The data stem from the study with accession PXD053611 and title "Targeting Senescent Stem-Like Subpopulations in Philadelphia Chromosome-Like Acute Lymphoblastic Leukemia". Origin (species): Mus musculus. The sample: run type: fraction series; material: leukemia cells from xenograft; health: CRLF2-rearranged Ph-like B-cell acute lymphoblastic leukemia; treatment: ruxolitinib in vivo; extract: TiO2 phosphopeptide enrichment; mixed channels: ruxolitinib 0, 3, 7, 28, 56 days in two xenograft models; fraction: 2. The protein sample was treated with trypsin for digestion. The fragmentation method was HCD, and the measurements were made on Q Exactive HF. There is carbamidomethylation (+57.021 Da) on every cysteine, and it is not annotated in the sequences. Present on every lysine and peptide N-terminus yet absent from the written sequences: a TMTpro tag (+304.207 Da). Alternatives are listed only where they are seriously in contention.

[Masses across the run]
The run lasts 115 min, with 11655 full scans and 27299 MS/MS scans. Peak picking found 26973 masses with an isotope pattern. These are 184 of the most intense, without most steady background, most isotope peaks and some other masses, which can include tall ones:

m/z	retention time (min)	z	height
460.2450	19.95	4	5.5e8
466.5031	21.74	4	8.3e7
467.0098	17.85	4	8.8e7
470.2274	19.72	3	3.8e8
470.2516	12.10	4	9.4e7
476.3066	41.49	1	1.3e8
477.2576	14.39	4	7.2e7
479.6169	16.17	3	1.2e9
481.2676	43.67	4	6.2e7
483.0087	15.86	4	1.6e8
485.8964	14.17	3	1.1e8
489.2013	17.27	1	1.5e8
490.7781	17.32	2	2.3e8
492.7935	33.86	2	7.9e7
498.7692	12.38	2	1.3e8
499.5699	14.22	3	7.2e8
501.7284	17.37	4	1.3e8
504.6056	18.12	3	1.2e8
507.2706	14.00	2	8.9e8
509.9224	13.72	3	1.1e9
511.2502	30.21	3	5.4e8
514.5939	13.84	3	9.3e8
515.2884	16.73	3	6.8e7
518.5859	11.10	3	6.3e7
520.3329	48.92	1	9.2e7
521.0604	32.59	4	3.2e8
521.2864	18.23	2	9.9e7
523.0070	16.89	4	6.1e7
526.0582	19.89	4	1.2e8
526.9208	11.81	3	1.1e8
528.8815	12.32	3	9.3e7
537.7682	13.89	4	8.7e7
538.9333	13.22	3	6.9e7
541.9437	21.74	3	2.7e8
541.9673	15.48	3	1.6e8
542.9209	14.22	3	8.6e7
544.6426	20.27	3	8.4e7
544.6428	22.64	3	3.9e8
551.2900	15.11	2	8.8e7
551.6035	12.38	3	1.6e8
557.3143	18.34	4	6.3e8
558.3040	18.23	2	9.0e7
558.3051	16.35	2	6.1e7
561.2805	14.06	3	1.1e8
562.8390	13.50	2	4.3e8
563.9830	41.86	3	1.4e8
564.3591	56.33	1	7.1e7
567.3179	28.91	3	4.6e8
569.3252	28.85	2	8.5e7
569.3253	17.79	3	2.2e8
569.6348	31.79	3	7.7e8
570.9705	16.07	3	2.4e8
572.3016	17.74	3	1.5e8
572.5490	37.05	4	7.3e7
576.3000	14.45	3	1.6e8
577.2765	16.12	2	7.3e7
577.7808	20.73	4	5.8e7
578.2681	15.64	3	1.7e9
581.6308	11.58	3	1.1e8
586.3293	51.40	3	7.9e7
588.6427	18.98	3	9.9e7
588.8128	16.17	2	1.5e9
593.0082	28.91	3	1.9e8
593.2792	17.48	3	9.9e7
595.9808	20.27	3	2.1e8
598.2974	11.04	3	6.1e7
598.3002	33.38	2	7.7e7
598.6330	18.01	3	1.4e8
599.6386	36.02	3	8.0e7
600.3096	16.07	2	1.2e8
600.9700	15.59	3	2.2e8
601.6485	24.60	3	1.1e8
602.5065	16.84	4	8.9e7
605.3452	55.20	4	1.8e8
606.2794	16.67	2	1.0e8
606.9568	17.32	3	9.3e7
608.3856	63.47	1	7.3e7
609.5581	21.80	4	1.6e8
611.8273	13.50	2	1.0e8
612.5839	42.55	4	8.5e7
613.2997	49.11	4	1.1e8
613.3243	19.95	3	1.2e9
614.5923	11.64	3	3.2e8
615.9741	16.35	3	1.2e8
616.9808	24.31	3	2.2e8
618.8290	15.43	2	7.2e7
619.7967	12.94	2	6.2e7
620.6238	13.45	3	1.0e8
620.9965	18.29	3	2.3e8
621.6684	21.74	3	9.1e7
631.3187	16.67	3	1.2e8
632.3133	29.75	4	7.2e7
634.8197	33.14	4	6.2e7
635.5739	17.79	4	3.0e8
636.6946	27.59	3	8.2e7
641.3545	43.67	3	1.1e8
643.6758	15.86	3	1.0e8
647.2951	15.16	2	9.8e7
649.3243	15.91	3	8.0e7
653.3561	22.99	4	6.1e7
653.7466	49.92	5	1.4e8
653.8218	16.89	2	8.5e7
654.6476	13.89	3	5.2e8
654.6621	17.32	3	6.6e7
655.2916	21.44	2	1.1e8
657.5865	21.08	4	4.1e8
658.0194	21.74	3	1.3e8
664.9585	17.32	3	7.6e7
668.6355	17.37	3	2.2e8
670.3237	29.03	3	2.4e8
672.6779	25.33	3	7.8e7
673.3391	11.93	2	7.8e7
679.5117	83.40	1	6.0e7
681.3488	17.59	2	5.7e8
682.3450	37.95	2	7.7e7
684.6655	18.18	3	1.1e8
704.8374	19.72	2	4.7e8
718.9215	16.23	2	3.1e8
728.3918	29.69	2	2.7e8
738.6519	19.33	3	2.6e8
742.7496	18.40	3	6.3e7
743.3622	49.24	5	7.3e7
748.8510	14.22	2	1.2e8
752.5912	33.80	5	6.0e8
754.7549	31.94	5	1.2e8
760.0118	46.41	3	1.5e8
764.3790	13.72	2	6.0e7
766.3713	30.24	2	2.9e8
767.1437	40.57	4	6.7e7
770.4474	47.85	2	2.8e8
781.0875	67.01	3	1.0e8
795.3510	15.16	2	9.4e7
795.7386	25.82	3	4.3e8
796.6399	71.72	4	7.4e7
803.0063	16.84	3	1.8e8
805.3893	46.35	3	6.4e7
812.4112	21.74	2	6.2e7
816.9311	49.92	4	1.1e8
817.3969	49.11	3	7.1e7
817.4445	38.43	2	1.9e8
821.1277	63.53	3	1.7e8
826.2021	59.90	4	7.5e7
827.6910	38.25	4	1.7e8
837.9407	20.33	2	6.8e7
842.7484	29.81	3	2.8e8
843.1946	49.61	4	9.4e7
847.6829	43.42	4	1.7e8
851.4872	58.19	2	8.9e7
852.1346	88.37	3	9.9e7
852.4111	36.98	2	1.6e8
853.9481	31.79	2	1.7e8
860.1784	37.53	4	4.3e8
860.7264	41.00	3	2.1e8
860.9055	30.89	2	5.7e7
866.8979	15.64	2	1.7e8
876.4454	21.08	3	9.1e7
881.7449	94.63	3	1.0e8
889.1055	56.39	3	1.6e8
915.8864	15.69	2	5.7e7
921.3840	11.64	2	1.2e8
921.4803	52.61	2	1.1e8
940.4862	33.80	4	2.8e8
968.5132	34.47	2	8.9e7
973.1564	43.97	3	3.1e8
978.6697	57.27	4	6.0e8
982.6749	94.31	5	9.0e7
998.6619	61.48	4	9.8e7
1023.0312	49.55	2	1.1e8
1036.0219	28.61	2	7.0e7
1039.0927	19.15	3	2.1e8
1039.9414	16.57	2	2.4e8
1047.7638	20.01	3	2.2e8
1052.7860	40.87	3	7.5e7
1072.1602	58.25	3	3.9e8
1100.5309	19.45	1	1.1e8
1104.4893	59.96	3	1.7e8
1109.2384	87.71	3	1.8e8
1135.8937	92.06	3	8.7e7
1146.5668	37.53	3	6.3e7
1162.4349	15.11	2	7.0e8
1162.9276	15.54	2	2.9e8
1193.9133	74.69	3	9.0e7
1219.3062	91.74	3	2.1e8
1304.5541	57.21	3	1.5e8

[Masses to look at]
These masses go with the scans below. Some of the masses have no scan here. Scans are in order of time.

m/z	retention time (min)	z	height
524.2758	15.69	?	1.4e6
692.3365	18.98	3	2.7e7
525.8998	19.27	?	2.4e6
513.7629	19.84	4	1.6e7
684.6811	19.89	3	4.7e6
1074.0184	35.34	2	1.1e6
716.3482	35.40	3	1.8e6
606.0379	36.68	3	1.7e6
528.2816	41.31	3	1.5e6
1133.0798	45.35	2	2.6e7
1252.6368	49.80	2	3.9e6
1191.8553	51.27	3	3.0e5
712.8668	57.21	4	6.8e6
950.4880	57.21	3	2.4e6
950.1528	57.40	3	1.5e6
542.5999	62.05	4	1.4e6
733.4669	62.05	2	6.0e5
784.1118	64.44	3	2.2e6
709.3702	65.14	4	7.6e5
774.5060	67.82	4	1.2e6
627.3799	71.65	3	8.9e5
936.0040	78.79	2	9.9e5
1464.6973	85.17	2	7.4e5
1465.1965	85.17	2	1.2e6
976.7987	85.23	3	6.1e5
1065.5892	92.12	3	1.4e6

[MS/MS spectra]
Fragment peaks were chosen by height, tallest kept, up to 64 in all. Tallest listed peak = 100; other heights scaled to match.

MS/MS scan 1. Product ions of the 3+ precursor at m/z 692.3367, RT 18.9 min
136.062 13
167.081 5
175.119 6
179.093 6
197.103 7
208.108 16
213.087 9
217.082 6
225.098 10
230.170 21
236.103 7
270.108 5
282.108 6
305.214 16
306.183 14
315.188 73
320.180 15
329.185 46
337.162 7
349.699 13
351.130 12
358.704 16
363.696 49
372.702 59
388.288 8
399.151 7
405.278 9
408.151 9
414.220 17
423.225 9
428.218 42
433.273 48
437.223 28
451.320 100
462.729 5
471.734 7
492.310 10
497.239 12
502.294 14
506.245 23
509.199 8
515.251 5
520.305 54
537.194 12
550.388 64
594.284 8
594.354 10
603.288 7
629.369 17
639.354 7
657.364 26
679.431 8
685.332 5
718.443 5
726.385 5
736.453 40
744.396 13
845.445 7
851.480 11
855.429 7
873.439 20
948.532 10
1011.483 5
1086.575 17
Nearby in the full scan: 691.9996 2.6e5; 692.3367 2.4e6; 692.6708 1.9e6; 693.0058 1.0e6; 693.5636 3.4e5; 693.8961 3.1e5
Assignment: QSHSES(ph)SPDGEVK
Probability: 0.70
Other contenders: QSHSESS(ph)PDGEVK [0.25]
Annotation for the leading candidate: 451.320 -> y(1), 550.388 -> y(2), 372.702 -> b(4) 2+, 520.305 -> b(2), 363.696 -> b(4)-H2O 2+, 433.273 -> b(1), 329.185 -> b(3) 2+, 428.218 -> b(5)-H2O 2+, 736.453 -> y(4), 437.223 -> b(5) 2+, 657.364 -> b(3), 873.439 -> b(5), 629.369 -> a(3), 305.214 -> intact tag, 320.180 -> b(3)-H2O 2+, 502.294 -> b(2)-H2O, 744.396 -> b(4), 851.480 -> y(5), 225.098 -> int. SH, 492.310 -> a(2), 948.532 -> y(6), 405.278 -> a(1), 213.087 -> int. PD, 679.431 -> y(3), 855.429 -> b(5)-H2O, 399.151 -> int. PDGE, 639.354 -> b(3)-H2O, 845.445 -> a(5), 471.734 -> b(6)-H3PO4 2+, 197.103 -> int. SH-CO, 217.082 -> int. SE, 515.251 -> b(7)-H3PO4 2+, 726.385 -> b(4)-H2O, 270.108 -> int. PDG, 718.443 -> y(4)-H2O

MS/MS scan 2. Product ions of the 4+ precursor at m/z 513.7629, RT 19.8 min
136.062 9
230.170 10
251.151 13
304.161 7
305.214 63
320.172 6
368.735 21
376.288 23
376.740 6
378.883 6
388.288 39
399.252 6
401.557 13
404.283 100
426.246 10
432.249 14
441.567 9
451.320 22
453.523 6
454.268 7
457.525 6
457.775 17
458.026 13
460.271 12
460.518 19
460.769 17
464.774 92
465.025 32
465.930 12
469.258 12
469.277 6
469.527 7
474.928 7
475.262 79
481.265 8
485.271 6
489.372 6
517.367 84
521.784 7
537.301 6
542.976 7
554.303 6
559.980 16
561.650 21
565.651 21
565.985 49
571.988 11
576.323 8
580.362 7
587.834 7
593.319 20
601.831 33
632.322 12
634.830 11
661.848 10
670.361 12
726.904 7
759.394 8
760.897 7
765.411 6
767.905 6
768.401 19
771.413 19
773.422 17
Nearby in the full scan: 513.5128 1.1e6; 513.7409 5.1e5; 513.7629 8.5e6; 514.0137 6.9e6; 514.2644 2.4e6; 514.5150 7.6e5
Assignment: VLHS(ph)GS(ph)RDREK
Probability: 0.99
Annotation: 404.283 -> b(1), 517.367 -> b(2), 305.214 -> intact tag, 376.288 -> a(1), 451.320 -> y(1), 368.735 -> y(3) 2+, 426.246 -> y(4) 2+, 580.362 -> y(2), 489.372 -> a(2)

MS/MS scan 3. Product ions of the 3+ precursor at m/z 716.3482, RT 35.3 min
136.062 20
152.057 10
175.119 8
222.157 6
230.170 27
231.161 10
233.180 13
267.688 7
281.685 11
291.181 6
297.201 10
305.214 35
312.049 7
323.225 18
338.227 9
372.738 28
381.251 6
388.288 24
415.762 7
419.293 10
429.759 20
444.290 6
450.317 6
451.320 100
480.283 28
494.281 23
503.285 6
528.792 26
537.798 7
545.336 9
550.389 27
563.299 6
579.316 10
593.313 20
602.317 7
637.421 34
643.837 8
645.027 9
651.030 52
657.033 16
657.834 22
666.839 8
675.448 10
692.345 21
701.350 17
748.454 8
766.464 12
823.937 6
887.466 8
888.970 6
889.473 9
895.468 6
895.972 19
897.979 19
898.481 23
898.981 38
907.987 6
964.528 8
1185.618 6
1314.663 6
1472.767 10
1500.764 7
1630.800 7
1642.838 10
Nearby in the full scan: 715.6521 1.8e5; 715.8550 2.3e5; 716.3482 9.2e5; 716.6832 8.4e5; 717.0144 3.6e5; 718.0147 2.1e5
Assignment: RTLS(ph)NES(ph)EESVK
Probability: 0.50
Other contenders: RTLS(ph)NESEES(ph)VK [0.45]
Annotation for the leading candidate: 451.320 -> y(1), 305.214 -> intact tag, 637.421 -> y(3), 372.738 -> b(4)-H3PO4 2+, 550.389 -> y(2), 494.281 -> b(6)-H3PO4 2+, 429.759 -> b(5)-H3PO4 2+, 766.464 -> y(4), 281.685 -> b(2) 2+, 231.161 -> b(1) 2+, 675.448 -> b(3), 545.336 -> b(2)-NH3, 338.227 -> b(3) 2+, 964.528 -> y(6)-H3PO4, 748.454 -> y(4)-H2O

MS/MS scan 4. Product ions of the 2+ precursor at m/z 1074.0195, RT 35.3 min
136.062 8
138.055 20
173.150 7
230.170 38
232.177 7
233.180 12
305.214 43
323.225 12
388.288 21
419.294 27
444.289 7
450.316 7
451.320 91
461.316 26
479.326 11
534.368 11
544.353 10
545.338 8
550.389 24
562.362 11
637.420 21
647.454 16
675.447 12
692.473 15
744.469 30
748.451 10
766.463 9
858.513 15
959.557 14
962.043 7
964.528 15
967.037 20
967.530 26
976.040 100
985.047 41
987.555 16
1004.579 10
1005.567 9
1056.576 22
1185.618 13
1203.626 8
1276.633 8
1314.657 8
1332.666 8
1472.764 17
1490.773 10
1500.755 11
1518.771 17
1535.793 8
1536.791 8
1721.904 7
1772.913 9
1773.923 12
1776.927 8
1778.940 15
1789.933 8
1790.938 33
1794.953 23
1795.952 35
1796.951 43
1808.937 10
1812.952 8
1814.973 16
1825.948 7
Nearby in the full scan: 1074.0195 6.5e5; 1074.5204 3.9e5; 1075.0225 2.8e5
Assignment: RTLS(ph)NES(ph)EESVK
Probability: 0.85
Other contenders: RTLS(ph)NESEES(ph)VK [0.15]
Annotation for the leading candidate: 451.320 -> y(1), 305.214 -> intact tag, 744.469 -> b(4)-H3PO4, 461.316 -> b(1), 550.389 -> y(2), 637.420 -> y(3), 987.555 -> b(6)-H3PO4, 647.454 -> a(3), 964.528 -> y(6)-H3PO4, 858.513 -> b(5)-H3PO4, 675.447 -> b(3), 562.362 -> b(2), 534.368 -> a(2), 748.451 -> y(4)-H2O, 544.353 -> b(2)-H2O, 766.463 -> y(4), 545.338 -> b(2)-NH3

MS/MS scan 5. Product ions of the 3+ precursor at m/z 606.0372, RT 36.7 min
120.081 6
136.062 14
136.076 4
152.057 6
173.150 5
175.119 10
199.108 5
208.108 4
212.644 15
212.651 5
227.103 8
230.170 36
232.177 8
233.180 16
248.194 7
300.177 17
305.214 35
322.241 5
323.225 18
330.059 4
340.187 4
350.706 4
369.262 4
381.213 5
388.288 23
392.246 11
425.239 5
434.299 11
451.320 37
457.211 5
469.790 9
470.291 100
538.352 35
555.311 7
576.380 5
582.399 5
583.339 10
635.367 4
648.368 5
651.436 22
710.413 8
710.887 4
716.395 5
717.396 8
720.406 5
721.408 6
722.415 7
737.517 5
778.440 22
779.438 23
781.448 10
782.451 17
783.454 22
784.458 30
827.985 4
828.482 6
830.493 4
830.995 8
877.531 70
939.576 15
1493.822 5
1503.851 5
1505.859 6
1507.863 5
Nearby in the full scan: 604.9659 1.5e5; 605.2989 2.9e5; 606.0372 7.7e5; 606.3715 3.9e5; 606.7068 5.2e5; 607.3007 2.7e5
Assignment: KSDPELSK
Probability: 0.98
Annotation: 470.291 -> b(3) 2+, 877.531 -> y(5), 451.320 -> y(1), 305.214 -> intact tag, 538.352 -> y(2), 651.436 -> y(3), 939.576 -> b(3), 583.339 -> b(5) 2+, 737.517 -> b(1), 369.262 -> b(1) 2+, 340.187 -> int. PEL

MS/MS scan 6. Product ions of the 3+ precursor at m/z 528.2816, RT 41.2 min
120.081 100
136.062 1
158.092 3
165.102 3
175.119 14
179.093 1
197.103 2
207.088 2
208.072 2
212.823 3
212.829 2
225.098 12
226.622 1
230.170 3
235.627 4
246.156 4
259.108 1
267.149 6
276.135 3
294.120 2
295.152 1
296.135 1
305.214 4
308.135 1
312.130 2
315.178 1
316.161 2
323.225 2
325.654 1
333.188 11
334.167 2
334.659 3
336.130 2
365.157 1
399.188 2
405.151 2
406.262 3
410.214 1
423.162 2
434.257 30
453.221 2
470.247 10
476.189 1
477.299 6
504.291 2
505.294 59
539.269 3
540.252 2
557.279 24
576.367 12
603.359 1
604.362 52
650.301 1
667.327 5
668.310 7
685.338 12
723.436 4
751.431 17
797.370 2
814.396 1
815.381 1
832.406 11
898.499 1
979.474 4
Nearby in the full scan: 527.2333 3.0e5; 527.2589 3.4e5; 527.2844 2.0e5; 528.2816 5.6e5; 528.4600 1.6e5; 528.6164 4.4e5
Assignment: EAVFFQSHSAR
Probability: 0.99
Annotation: 120.081 -> F immonium, 505.294 -> b(2), 604.362 -> b(3), 434.257 -> b(1), 557.279 -> y(5), 751.431 -> b(4), 175.119 -> y(1), 576.367 -> a(3), 685.338 -> y(6), 225.098 -> int. SH, 333.188 -> y(3), 832.406 -> y(7), 470.247 -> y(4), 668.310 -> y(6)-NH3, 477.299 -> a(2), 667.327 -> y(6)-H2O, 723.436 -> a(4), 246.156 -> y(2), 979.474 -> y(8), 235.627 -> y(4) 2+, 305.214 -> intact tag, 158.092 -> y(1)-NH3, 406.262 -> a(1), 276.135 -> int. FQ, 334.659 -> y(6)-NH3 2+, 539.269 -> y(5)-H2O, 312.130 -> int. SHS, 453.221 -> y(4)-NH3, 294.120 -> int. SHS-H2O, 540.252 -> y(5)-NH3, 197.103 -> int. SH-CO, 207.088 -> int. SH-H2O, 334.167 -> y(6)-H2O 2+, 316.161 -> y(3)-NH3, 226.622 -> y(4)-H2O 2+, 815.381 -> y(7)-NH3, 898.499 -> b(5), 315.178 -> y(3)-H2O, 814.396 -> y(7)-H2O, 296.135 -> int. HSA

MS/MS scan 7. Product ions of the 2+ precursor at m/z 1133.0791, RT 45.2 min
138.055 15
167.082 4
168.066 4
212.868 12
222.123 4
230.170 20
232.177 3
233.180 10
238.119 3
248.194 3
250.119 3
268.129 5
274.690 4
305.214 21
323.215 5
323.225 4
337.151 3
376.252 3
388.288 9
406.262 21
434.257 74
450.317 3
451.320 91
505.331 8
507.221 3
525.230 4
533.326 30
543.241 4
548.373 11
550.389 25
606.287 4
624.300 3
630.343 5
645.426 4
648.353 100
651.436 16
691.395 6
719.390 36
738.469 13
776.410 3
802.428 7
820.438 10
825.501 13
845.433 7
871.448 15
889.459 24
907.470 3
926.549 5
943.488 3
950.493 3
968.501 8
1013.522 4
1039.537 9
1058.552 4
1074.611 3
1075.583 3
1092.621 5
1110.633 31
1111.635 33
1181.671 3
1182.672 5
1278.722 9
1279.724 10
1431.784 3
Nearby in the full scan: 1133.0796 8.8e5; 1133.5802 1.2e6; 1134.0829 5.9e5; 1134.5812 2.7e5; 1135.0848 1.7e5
Assignment: not identified

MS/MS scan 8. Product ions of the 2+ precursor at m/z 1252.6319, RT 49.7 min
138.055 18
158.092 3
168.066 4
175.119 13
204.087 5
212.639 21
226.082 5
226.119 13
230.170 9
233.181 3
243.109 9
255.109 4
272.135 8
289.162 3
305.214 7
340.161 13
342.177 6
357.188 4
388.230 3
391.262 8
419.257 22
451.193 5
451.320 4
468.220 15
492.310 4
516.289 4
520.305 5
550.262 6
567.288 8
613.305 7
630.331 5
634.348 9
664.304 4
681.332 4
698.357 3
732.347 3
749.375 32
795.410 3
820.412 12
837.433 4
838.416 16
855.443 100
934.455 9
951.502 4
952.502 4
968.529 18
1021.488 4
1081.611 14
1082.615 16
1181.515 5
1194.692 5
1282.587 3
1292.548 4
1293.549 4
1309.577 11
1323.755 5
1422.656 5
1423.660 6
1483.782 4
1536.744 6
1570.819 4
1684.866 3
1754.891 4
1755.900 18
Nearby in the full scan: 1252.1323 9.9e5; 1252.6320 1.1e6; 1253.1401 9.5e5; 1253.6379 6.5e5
Assignment: NTNDANSCQ(deam)IIIPQNQVNR
Probability: 0.80
Other contenders: NTNDANSCQIIIPQNQVNR via the M+1 peak [0.15]
Annotation for the leading candidate: 855.443 -> y(7), 749.375 -> b(4), 419.257 -> b(1), 968.529 -> y(8), 1082.615 -> y(9) isotope, 838.416 -> y(7)-NH3, 468.220 -> int. PQNQ, 1081.611 -> y(9), 340.161 -> int. PQN, 175.119 -> y(1), 226.119 -> int. PQ, 820.412 -> b(5), 934.455 -> b(6), 634.348 -> b(3), 243.109 -> int. QN, 272.135 -> y(2)-NH3, 391.262 -> a(1), 567.288 -> int. PQNQV, 305.214 -> intact tag, 613.305 -> y(5)-NH3, 342.177 -> int. NQV, 520.305 -> b(2), 630.331 -> y(5), 1181.515 -> b(8), 1194.692 -> y(10), 516.289 -> y(4), 1293.549 -> b(9)-H2O isotope, 952.502 -> y(8)-NH3 isotope, 681.332 -> int. PQNQVN, 951.502 -> y(8)-NH3, 1021.488 -> b(7), 1292.548 -> b(9)-H2O, 492.310 -> a(2), 289.162 -> y(2), 158.092 -> y(1)-NH3, 732.347 -> b(4)-NH3, 388.230 -> y(3)

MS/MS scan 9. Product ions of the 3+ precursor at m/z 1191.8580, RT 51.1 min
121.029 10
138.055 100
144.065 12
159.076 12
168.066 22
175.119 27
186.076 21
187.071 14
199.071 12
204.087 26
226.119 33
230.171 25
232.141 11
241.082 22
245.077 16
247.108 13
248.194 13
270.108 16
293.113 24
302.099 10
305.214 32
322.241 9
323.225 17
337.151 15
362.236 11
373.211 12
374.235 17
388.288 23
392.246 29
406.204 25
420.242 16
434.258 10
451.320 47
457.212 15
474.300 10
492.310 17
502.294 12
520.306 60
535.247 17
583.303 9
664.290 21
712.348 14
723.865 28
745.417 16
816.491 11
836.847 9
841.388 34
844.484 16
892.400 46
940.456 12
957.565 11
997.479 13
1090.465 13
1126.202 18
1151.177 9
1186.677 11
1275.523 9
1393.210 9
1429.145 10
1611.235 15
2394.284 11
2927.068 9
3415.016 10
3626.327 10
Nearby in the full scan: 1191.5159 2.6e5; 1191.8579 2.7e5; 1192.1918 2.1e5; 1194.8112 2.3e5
Assignment: SQPQVLVEQSQSASGRDS(ph)DT(ph)DVEEESSGR via the M+2 peak
Probability: 0.25
Other contenders: SQPQVLVEQS(ph)QSASGRDSDT(ph)DVEEESSGR via the M+2 peak [0.20]; SQPQVLVEQSQSAS(ph)GRDSDT(ph)DVEEESSGR via the M+2 peak [0.20]; SQPQVLVEQSQS(ph)ASGRDSDT(ph)DVEEESSGR via the M+2 peak [0.15]
Annotation for the leading candidate: 520.306 -> b(2), 892.400 -> y(8), 305.214 -> intact tag, 392.246 -> b(1), 175.119 -> y(1), 406.204 -> y(4), 664.290 -> y(6), 492.310 -> a(2), 535.247 -> y(5), 745.417 -> b(4), 844.484 -> b(5), 1090.465 -> y(10)-H3PO4, 502.294 -> b(2)-H2O, 232.141 -> y(2), 957.565 -> b(6), 816.491 -> a(5)

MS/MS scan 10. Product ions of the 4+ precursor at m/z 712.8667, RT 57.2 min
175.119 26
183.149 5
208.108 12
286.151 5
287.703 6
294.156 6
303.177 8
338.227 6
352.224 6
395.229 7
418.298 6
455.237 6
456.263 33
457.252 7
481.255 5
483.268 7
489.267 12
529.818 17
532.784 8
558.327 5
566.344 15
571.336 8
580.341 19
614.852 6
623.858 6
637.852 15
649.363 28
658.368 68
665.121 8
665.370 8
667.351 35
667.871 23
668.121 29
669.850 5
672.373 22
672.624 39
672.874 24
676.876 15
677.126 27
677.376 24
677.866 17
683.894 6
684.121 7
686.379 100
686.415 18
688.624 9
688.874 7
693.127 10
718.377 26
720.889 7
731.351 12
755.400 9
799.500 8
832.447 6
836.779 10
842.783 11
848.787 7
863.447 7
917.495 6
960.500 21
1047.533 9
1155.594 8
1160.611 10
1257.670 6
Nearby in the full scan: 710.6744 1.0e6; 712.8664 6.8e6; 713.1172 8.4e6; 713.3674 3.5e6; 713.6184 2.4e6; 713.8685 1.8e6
Assignment: LRELAGNTSS(ph)PPLSPGRPSPM(ox)QR
Probability: 0.90
Other contenders: LRELAGNTS(ph)SPPLSPGRPSPM(ox)QR [0.05]
Annotation for the leading candidate: 686.379 -> y(13)-CH4SO 2+, 658.368 -> b(10)-H3PO4 2+, 667.351 -> y(6)-CH4SO, 718.377 -> y(13) 2+, 175.119 -> y(1), 580.341 -> b(8) 2+, 686.415 -> b(3)-NH3, 529.818 -> b(7) 2+, 637.852 -> y(12)-CH4SO 2+, 731.351 -> y(6), 303.177 -> y(2), 799.500 -> b(4)-NH3, 571.336 -> b(8)-H2O 2+, 395.229 -> int. PPLS, 483.268 -> y(4)-CH4SO, 623.858 -> b(9) 2+, 287.703 -> b(2) 2+, 352.224 -> b(3) 2+, 418.298 -> b(1), 614.852 -> b(9)-H2O 2+, 669.850 -> y(12) 2+, 286.151 -> y(2)-NH3

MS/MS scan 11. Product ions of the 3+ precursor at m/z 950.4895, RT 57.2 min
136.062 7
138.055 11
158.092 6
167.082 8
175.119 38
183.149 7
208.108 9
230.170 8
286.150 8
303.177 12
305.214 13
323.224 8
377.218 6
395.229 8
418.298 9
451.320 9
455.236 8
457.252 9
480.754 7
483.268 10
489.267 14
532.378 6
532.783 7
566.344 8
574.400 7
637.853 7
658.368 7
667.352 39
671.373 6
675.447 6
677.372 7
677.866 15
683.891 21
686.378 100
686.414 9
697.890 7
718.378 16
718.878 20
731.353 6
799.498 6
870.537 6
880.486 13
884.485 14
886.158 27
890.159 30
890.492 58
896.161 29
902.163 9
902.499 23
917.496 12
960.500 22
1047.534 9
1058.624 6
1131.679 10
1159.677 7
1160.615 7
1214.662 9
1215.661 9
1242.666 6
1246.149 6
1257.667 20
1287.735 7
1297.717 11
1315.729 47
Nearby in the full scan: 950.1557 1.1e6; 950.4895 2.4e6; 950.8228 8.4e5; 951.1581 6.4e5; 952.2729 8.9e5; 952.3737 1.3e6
Assignment: LRELAGNTSS(ph)PPLSPGRPSPM(ox)QR via the M+1 peak
Probability: 0.85
Annotation: 686.378 -> y(13)-CH4SO 2+, 1315.729 -> b(10)-H3PO4, 667.352 -> y(6)-CH4SO, 175.119 -> y(1), 718.878 -> y(13) 2+ isotope, 718.378 -> y(13) 2+, 305.214 -> intact tag, 917.496 -> p-H3PO4 3+, 303.177 -> y(2), 1131.679 -> a(8), 483.268 -> y(4)-CH4SO, 686.414 -> b(3)-NH3, 418.298 -> b(1), 286.150 -> y(2)-NH3, 395.229 -> int. PPLS, 658.368 -> b(10)-H3PO4 2+, 1159.677 -> b(8), 574.400 -> b(2), 731.353 -> y(6), 870.537 -> b(5)-NH3, 1058.624 -> b(7), 799.498 -> b(4)-NH3, 158.092 -> y(1)-NH3, 675.447 -> a(3)

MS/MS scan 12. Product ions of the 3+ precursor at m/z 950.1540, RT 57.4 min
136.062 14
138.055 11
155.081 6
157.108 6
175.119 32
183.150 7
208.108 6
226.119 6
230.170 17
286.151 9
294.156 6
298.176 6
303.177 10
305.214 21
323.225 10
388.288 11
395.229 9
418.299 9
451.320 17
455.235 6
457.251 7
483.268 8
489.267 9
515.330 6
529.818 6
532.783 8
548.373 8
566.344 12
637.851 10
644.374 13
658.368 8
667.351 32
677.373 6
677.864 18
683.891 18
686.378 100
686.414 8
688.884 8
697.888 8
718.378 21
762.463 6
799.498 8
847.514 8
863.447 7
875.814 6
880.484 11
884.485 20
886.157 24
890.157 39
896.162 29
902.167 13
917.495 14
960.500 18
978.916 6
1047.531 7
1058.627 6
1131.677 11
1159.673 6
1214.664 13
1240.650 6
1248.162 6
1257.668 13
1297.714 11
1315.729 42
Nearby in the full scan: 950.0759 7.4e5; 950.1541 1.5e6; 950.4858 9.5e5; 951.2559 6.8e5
Same neutral mass as scan 10, in a different charge state and at about the same time. Recurring here: that scan's b(1), b(7) 2+, y(1), y(2) and y(13) 2+.
Assignment: LRELAGNTSS(ph)PPLSPGRPSPM(ox)QR
Probability: 0.85
Annotation: 686.378 -> y(13)-CH4SO 2+, 1315.729 -> b(10)-H3PO4, 667.351 -> y(6)-CH4SO, 175.119 -> y(1), 718.378 -> y(13) 2+, 305.214 -> intact tag, 917.495 -> p-H3PO4 3+, 1131.677 -> a(8), 303.177 -> y(2), 286.151 -> y(2)-NH3, 418.299 -> b(1), 395.229 -> int. PPLS, 799.498 -> b(4)-NH3, 658.368 -> b(10)-H3PO4 2+, 686.414 -> b(3)-NH3, 483.268 -> y(4)-CH4SO, 1058.627 -> b(7), 1159.673 -> b(8), 529.818 -> b(7) 2+, 298.176 -> int. PLS, 157.108 -> y(1)-H2O

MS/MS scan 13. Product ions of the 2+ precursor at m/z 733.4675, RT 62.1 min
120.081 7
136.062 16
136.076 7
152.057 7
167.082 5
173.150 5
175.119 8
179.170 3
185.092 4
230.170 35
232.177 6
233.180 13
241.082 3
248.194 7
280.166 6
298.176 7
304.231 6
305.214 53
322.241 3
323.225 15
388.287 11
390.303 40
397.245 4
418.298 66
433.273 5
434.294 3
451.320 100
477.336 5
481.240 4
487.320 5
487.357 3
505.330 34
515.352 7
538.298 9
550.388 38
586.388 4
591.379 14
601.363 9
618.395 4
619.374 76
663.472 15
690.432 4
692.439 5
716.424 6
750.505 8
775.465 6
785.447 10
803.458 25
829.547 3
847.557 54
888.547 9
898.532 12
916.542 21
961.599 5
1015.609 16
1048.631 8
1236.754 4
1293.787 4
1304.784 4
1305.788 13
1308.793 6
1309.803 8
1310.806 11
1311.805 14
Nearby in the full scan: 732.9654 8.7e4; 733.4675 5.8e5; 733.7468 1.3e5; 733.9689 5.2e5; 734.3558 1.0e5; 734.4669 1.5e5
Assignment: LSNPSLVK
Probability: 0.99
Annotation: 451.320 -> y(1), 619.374 -> b(3), 418.298 -> b(1), 847.557 -> y(5), 305.214 -> intact tag, 390.303 -> a(1), 550.388 -> y(2), 505.330 -> b(2), 803.458 -> b(5), 916.542 -> b(6), 1015.609 -> b(7), 663.472 -> y(3), 591.379 -> a(3), 898.532 -> b(6)-H2O, 785.447 -> b(5)-H2O, 888.547 -> a(6), 601.363 -> b(3)-H2O, 1048.631 -> y(7), 750.505 -> y(4), 298.176 -> int. PSL, 716.424 -> b(4), 280.166 -> int. PSL-H2O, 775.465 -> a(5), 487.320 -> b(2)-H2O, 167.082 -> int. PS-H2O, 961.599 -> y(6), 477.336 -> a(2), 185.092 -> int. PS, 397.245 -> int. PSLV, 434.294 -> y(1)-NH3, 829.547 -> y(5)-H2O

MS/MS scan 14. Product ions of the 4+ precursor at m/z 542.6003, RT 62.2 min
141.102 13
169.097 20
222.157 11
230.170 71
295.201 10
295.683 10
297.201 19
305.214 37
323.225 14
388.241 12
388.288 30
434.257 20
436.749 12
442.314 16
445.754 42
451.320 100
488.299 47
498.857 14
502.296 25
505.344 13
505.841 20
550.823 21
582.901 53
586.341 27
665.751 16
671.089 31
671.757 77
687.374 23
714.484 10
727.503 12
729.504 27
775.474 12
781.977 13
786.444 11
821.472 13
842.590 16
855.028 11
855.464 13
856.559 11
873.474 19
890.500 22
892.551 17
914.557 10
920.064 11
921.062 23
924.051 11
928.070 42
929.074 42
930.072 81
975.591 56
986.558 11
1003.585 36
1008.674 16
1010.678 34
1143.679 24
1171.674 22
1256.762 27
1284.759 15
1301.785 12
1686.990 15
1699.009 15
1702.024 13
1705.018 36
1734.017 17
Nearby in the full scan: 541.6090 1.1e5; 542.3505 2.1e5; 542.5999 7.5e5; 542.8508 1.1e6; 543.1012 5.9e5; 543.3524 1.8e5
Assignment: ERGGVSLPALKK
Probability: 0.99
Annotation: 451.320 -> y(1), 975.591 -> a(7), 582.901 -> y(5) 2+, 445.754 -> b(6) 2+, 305.214 -> intact tag, 1003.585 -> b(7), 1256.762 -> a(10), 586.341 -> b(9) 2+, 502.296 -> b(7) 2+, 1143.679 -> a(9), 687.374 -> b(4)-NH3, 1171.674 -> b(9), 890.500 -> b(6), 550.823 -> b(8) 2+, 434.257 -> b(1), 873.474 -> b(6)-NH3, 442.314 -> y(2) 2+, 1284.759 -> b(10), 498.857 -> y(3) 2+, 436.749 -> b(6)-H2O 2+, 786.444 -> b(5)-NH3, 986.558 -> b(7)-NH3, 295.683 -> b(2) 2+, 714.484 -> int. PALK

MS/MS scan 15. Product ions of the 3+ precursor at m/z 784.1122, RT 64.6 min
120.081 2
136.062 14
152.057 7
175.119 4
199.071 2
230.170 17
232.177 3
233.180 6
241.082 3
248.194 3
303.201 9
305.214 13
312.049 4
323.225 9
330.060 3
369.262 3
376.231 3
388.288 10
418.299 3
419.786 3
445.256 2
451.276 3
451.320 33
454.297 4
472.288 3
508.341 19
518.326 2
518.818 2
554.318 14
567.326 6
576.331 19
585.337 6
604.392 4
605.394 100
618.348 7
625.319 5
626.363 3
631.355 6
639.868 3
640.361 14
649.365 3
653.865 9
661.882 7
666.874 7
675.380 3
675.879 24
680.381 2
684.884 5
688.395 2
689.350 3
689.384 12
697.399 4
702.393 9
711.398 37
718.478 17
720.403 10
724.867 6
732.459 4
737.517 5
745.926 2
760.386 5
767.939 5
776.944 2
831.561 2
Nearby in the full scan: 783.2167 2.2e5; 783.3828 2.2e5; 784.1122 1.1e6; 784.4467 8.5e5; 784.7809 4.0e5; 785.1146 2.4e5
Assignment: KTS(ph)EDQAAILPGK
Probability: 0.95
Other contenders: KT(ph)SEDQAAILPGK [0.05]
Annotation for the leading candidate: 605.394 -> y(3), 711.398 -> b(8)-H3PO4 2+, 451.320 -> y(1), 675.879 -> b(7)-H3PO4 2+, 576.331 -> b(5)-H3PO4 2+, 508.341 -> y(2), 718.478 -> y(4), 640.361 -> b(6)-H3PO4 2+, 305.214 -> intact tag, 303.201 -> y(3) 2+, 724.867 -> b(7) 2+, 760.386 -> b(8) 2+, 767.939 -> b(9)-H3PO4 2+, 625.319 -> b(5) 2+, 737.517 -> b(1), 454.297 -> b(3)-H3PO4 2+, 419.786 -> b(2) 2+, 369.262 -> b(1) 2+, 689.350 -> b(6) 2+, 518.818 -> b(4)-H3PO4 2+, 831.561 -> y(5)

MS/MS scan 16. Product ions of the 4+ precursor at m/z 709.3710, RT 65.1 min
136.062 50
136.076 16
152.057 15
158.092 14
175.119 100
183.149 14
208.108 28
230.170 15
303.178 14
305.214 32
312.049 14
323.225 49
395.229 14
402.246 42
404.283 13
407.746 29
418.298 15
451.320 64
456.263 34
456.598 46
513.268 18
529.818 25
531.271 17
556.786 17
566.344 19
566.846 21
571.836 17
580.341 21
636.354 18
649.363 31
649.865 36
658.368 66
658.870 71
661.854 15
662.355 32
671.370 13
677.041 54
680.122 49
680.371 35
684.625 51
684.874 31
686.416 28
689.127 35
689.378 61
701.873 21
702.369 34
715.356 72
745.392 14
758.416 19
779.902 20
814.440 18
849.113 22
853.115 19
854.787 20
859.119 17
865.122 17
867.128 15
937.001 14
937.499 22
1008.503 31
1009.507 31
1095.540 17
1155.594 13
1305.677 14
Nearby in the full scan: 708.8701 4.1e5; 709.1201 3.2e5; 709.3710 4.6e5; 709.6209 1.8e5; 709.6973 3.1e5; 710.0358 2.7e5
Assignment: LRELAGNTSS(ph)PPLSPGRPSPMQR via the M+2 peak
Probability: 0.75
Other contenders: LRELAGNTS(ph)SPPLSPGRPSPMQR via the M+2 peak [0.25]
Annotation for the leading candidate: 175.119 -> y(1), 715.356 -> y(6), 658.870 -> b(10)-H3PO4 2+ isotope, 658.368 -> b(10)-H3PO4 2+, 702.369 -> y(13)-NH3 2+ isotope, 662.355 -> y(12) 2+ isotope, 305.214 -> intact tag, 1009.507 -> y(9)-NH3 isotope, 1008.503 -> y(9)-NH3, 686.416 -> b(3)-NH3, 529.818 -> b(7) 2+, 701.873 -> y(13)-NH3 2+, 580.341 -> b(8) 2+, 513.268 -> y(9) 2+, 531.271 -> y(4), 1095.540 -> y(10)-NH3, 556.786 -> y(10) 2+, 661.854 -> y(12) 2+, 418.298 -> b(1), 1305.677 -> y(12)-NH3, 395.229 -> int. PPLS, 303.178 -> y(2), 158.092 -> y(1)-NH3

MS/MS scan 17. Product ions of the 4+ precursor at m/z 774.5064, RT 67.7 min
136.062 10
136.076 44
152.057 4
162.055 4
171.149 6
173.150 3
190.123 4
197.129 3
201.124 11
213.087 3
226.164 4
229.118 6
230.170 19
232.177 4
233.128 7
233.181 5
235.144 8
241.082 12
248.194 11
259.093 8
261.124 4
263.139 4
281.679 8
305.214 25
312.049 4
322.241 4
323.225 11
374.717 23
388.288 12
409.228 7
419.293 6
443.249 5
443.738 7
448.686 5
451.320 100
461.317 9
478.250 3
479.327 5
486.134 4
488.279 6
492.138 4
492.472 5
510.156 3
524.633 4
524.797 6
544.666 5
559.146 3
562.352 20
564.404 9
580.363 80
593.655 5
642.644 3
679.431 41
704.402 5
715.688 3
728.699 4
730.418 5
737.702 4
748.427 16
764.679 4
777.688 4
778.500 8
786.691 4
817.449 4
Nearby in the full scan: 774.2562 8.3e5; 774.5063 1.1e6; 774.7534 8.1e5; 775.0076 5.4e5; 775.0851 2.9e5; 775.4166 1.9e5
Assignment: unidentified

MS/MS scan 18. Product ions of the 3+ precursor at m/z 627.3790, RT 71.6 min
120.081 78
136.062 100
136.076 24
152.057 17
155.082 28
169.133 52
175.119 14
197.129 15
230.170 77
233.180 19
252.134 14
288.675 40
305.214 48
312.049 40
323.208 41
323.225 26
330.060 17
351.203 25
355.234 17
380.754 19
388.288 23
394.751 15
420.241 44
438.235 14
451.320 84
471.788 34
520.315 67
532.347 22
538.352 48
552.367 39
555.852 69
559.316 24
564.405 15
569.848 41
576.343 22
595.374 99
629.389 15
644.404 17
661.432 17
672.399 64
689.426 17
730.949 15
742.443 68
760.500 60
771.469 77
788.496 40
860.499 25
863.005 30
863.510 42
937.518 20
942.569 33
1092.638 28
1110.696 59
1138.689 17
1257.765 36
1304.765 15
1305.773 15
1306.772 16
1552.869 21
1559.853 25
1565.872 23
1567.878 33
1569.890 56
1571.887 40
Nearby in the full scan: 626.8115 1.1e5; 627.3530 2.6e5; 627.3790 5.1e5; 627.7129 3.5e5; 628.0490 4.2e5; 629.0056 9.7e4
Assignment: DRLVPGPVFGSK
Probability: 0.99
Annotation: 595.374 -> y(3), 451.320 -> y(1), 120.081 -> F immonium, 771.469 -> b(4)-NH3, 742.443 -> y(4), 520.315 -> b(7) 2+, 672.399 -> b(3)-NH3, 760.500 -> a(4), 1110.696 -> a(8), 169.133 -> int. VP-CO, 538.352 -> y(2), 305.214 -> intact tag, 420.241 -> b(1), 569.848 -> b(8) 2+, 788.496 -> b(4), 288.675 -> b(2) 2+, 471.788 -> b(6) 2+, 942.569 -> b(6), 1092.638 -> y(8), 155.082 -> int. PG, 351.203 -> int. VPGP, 559.316 -> b(2)-NH3, 576.343 -> b(2), 1138.689 -> b(8), 661.432 -> a(3), 689.426 -> b(3), 197.129 -> int. VP, 730.949 -> y(11) 2+, 394.751 -> b(4) 2+, 252.134 -> int. PGP

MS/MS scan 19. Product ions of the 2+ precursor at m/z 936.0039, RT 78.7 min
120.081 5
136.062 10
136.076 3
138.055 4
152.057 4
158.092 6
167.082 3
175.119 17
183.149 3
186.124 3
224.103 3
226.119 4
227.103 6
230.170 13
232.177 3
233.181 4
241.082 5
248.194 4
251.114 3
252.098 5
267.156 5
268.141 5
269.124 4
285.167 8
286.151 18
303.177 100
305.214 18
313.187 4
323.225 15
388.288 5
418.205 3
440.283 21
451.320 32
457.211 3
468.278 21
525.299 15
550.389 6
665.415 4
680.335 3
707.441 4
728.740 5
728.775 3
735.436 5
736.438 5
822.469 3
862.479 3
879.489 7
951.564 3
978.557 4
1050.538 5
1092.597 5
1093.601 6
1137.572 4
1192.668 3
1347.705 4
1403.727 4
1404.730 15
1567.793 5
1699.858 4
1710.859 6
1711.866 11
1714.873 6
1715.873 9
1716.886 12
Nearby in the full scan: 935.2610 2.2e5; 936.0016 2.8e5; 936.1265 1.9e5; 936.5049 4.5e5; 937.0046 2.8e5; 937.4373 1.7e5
Assignment: YGPLSGVNVVYDQR
Probability: 0.99
Annotation: 303.177 -> y(2), 468.278 -> b(1), 440.283 -> a(1), 286.151 -> y(2)-NH3, 305.214 -> intact tag, 175.119 -> y(1), 525.299 -> b(2), 285.167 -> y(2)-H2O, 879.489 -> b(6), 1093.601 -> b(8) isotope, 158.092 -> y(1)-NH3, 735.436 -> b(4), 1092.597 -> b(8), 707.441 -> a(4), 978.557 -> b(7), 1403.727 -> y(13), 313.187 -> int. VNV, 136.076 -> Y immonium, 418.205 -> y(3), 822.469 -> b(5), 680.335 -> y(5)

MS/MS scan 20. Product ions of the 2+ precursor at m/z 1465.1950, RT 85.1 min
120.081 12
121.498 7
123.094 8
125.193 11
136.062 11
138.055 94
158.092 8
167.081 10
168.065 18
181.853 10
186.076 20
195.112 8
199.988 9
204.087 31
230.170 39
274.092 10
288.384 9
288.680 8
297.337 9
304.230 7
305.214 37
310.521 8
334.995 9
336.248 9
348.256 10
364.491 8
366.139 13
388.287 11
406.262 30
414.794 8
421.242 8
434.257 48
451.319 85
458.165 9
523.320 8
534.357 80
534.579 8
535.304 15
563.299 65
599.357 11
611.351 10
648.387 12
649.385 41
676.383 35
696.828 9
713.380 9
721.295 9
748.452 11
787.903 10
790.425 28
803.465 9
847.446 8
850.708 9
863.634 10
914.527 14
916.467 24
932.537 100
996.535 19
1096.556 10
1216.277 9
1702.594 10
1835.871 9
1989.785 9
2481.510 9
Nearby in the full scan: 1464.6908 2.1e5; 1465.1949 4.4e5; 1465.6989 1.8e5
Assignment: EELNGS(ph)FLNQTEADPSVDM(ox)K via the M+1 peak
Probability: 0.60
Other contenders: EELNGS(ph)FLN(deam)QTEADPSVDM(ox)K [0.15]; EELNGSFLNQT(ph)EADPSVDM(ox)K via the M+1 peak [0.10]
Annotation for the leading candidate: 932.537 -> y(6)-CH4SO, 451.319 -> y(1), 534.357 -> y(2)-CH4SO, 563.299 -> b(2), 434.257 -> b(1), 649.385 -> y(3)-CH4SO, 305.214 -> intact tag, 676.383 -> b(3), 406.262 -> a(1), 790.425 -> b(4), 916.467 -> b(6)-H3PO4, 996.535 -> y(6), 535.304 -> a(2), 648.387 -> a(3), 120.081 -> F immonium, 748.452 -> y(4)-CH4SO, 713.380 -> y(3), 847.446 -> b(5)

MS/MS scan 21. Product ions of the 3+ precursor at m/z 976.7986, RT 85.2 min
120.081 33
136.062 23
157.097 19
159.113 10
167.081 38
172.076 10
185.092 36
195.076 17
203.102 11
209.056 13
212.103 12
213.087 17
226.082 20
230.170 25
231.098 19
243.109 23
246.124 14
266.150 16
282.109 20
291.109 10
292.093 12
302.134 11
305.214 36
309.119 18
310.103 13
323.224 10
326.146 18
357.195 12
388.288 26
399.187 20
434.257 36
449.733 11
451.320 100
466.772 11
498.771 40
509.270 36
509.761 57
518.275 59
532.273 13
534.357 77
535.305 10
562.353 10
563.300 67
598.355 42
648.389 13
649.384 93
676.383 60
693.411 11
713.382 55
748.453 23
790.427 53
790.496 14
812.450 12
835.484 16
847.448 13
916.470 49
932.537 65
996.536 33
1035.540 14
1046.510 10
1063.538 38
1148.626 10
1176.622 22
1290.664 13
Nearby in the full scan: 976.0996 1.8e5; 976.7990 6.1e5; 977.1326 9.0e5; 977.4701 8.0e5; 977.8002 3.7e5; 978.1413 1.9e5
Assignment: EELNGS(ph)FLNQTEADPSVDM(ox)K
Probability: 0.99
Annotation: 451.320 -> y(1), 649.384 -> y(3)-CH4SO, 534.357 -> y(2)-CH4SO, 563.300 -> b(2), 932.537 -> y(6)-CH4SO, 676.383 -> b(3), 713.382 -> y(3), 790.427 -> b(4), 916.470 -> b(6)-H3PO4, 598.355 -> y(2), 498.771 -> y(6) 2+, 167.081 -> int. PS-H2O, 1063.538 -> b(7)-H3PO4, 434.257 -> b(1), 305.214 -> intact tag, 185.092 -> int. PS, 996.536 -> y(6), 120.081 -> F immonium, 748.453 -> y(4)-CH4SO, 243.109 -> int. NQ, 1176.622 -> b(8)-H3PO4, 399.187 -> int. DPSV, 157.097 -> int. PS-CO, 231.098 -> int. TE, 213.087 -> int. DP, 835.484 -> y(5)-CH4SO, 1290.664 -> b(9)-H3PO4, 847.448 -> b(5), 648.389 -> a(3), 812.450 -> y(4), 357.195 -> y(3) 2+, 302.134 -> int. TEA, 466.772 -> y(6)-CH4SO 2+, 203.102 -> int. TE-CO, 535.305 -> a(2)

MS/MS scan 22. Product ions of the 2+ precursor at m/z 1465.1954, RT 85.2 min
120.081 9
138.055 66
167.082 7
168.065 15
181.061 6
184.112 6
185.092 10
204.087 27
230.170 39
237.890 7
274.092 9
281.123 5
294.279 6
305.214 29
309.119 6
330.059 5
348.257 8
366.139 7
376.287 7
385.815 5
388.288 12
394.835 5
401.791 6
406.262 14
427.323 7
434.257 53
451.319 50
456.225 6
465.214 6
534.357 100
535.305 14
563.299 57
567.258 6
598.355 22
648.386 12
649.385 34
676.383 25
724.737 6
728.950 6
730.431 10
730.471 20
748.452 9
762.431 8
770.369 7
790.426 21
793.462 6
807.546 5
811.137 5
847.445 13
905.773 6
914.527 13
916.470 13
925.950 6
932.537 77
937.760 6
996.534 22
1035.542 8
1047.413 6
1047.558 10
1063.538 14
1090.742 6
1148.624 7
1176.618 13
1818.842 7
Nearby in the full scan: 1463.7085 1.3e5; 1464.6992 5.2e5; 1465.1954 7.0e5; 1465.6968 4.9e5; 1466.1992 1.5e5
Assignment: EELNGS(ph)FLNQTEADPSVDM(ox)K via the M+1 peak
Probability: 0.90
Other contenders: EELNGSFLNQT(ph)EADPSVDM(ox)K via the M+1 peak [0.05]
Annotation for the leading candidate: 534.357 -> y(2)-CH4SO, 932.537 -> y(6)-CH4SO, 563.299 -> b(2), 434.257 -> b(1), 451.319 -> y(1), 649.385 -> y(3)-CH4SO, 305.214 -> intact tag, 676.383 -> b(3), 996.534 -> y(6), 598.355 -> y(2), 790.426 -> b(4), 1063.538 -> b(7)-H3PO4, 535.305 -> a(2), 406.262 -> a(1), 1176.618 -> b(8)-H3PO4, 916.470 -> b(6)-H3PO4, 847.445 -> b(5), 648.386 -> a(3), 1047.558 -> y(7)-CH4SO, 748.452 -> y(4)-CH4SO, 120.081 -> F immonium, 762.431 -> a(4)

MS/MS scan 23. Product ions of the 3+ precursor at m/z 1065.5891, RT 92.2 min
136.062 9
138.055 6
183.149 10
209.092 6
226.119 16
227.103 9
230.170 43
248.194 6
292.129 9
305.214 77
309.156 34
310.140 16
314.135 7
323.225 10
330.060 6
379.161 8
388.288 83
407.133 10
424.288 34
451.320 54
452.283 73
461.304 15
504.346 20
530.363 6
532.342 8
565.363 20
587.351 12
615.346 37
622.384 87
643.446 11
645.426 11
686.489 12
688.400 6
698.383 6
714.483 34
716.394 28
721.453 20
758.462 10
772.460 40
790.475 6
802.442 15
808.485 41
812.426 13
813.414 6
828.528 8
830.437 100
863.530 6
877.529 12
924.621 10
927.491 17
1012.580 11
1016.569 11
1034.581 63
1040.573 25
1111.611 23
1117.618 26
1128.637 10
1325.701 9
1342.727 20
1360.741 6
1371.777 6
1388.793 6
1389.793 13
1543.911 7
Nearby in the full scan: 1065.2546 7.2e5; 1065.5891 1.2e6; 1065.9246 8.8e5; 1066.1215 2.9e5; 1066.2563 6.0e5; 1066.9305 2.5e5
Assignment: FYTNPIAKPIPQT(ph)PESVGNK via the M+1 peak
Probability: 0.99
Annotation: 830.437 -> b(4), 622.384 -> y(3), 305.214 -> intact tag, 452.283 -> b(1), 1034.581 -> y(7), 451.320 -> y(1), 808.485 -> y(5), 772.460 -> b(8) 2+, 615.346 -> b(2), 424.288 -> a(1), 714.483 -> int. PIAK, 716.394 -> b(3), 1117.618 -> y(8)-H3PO4, 1040.573 -> b(6), 1111.611 -> b(7), 565.363 -> y(2), 504.346 -> int. AK, 1342.727 -> y(10)-H3PO4, 721.453 -> y(4), 927.491 -> b(5), 226.119 -> int. PQ, 802.442 -> a(4), 812.426 -> b(4)-H2O, 587.351 -> a(2), 877.529 -> b(10) 2+, 643.446 -> int. KPI, 1016.569 -> y(7)-H2O, 1012.580 -> a(6), 924.621 -> int. PIAKPI, 407.133 -> int. PQT(ph), 227.103 -> int. PE, 379.161 -> int. YTN, 314.135 -> int. PES, 1543.911 -> b(8), 209.092 -> int. PE-H2O, 813.414 -> b(4)-NH3, 530.363 -> int. KP, 790.475 -> y(5)-H2O, 688.400 -> a(3), 698.383 -> b(3)-H2O

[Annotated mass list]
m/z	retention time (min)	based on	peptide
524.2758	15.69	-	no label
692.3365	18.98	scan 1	QSHSES(ph)SPDGEVK (site uncertain)
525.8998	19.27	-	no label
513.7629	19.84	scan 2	VLHS(ph)GS(ph)RDREK
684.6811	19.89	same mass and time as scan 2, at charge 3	VLHS(ph)GS(ph)RDREK
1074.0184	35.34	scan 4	RTLS(ph)NES(ph)EESVK (site uncertain)
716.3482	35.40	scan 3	RTLS(ph)NES(ph)EESVK (site uncertain)
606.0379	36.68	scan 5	KSDPELSK
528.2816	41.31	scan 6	EAVFFQSHSAR
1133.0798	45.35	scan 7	no label
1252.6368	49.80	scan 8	NTNDANSCQ(deam)IIIPQNQVNR (uncertain)
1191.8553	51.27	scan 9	SQPQVLVEQSQSASGRDS(ph)DT(ph)DVEEESSGR via the M+2 peak (only a guess)
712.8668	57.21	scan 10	LRELAGNTSS(ph)PPLSPGRPSPM(ox)QR (site uncertain)
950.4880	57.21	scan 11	LRELAGNTSS(ph)PPLSPGRPSPM(ox)QR via the M+1 peak
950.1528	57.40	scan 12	LRELAGNTSS(ph)PPLSPGRPSPM(ox)QR
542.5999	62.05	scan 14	ERGGVSLPALKK
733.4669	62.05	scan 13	LSNPSLVK
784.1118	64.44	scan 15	KTS(ph)EDQAAILPGK (site uncertain)
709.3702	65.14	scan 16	LRELAGNTSS(ph)PPLSPGRPSPMQR via the M+2 peak (site uncertain)
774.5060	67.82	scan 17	no label
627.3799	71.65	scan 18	DRLVPGPVFGSK
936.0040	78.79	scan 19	YGPLSGVNVVYDQR
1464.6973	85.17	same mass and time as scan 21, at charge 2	EELNGS(ph)FLNQTEADPSVDM(ox)K
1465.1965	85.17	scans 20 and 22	EELNGS(ph)FLNQTEADPSVDM(ox)K via the M+1 peak (site uncertain)
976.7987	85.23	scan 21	EELNGS(ph)FLNQTEADPSVDM(ox)K
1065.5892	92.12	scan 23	FYTNPIAKPIPQT(ph)PESVGNK via the M+1 peak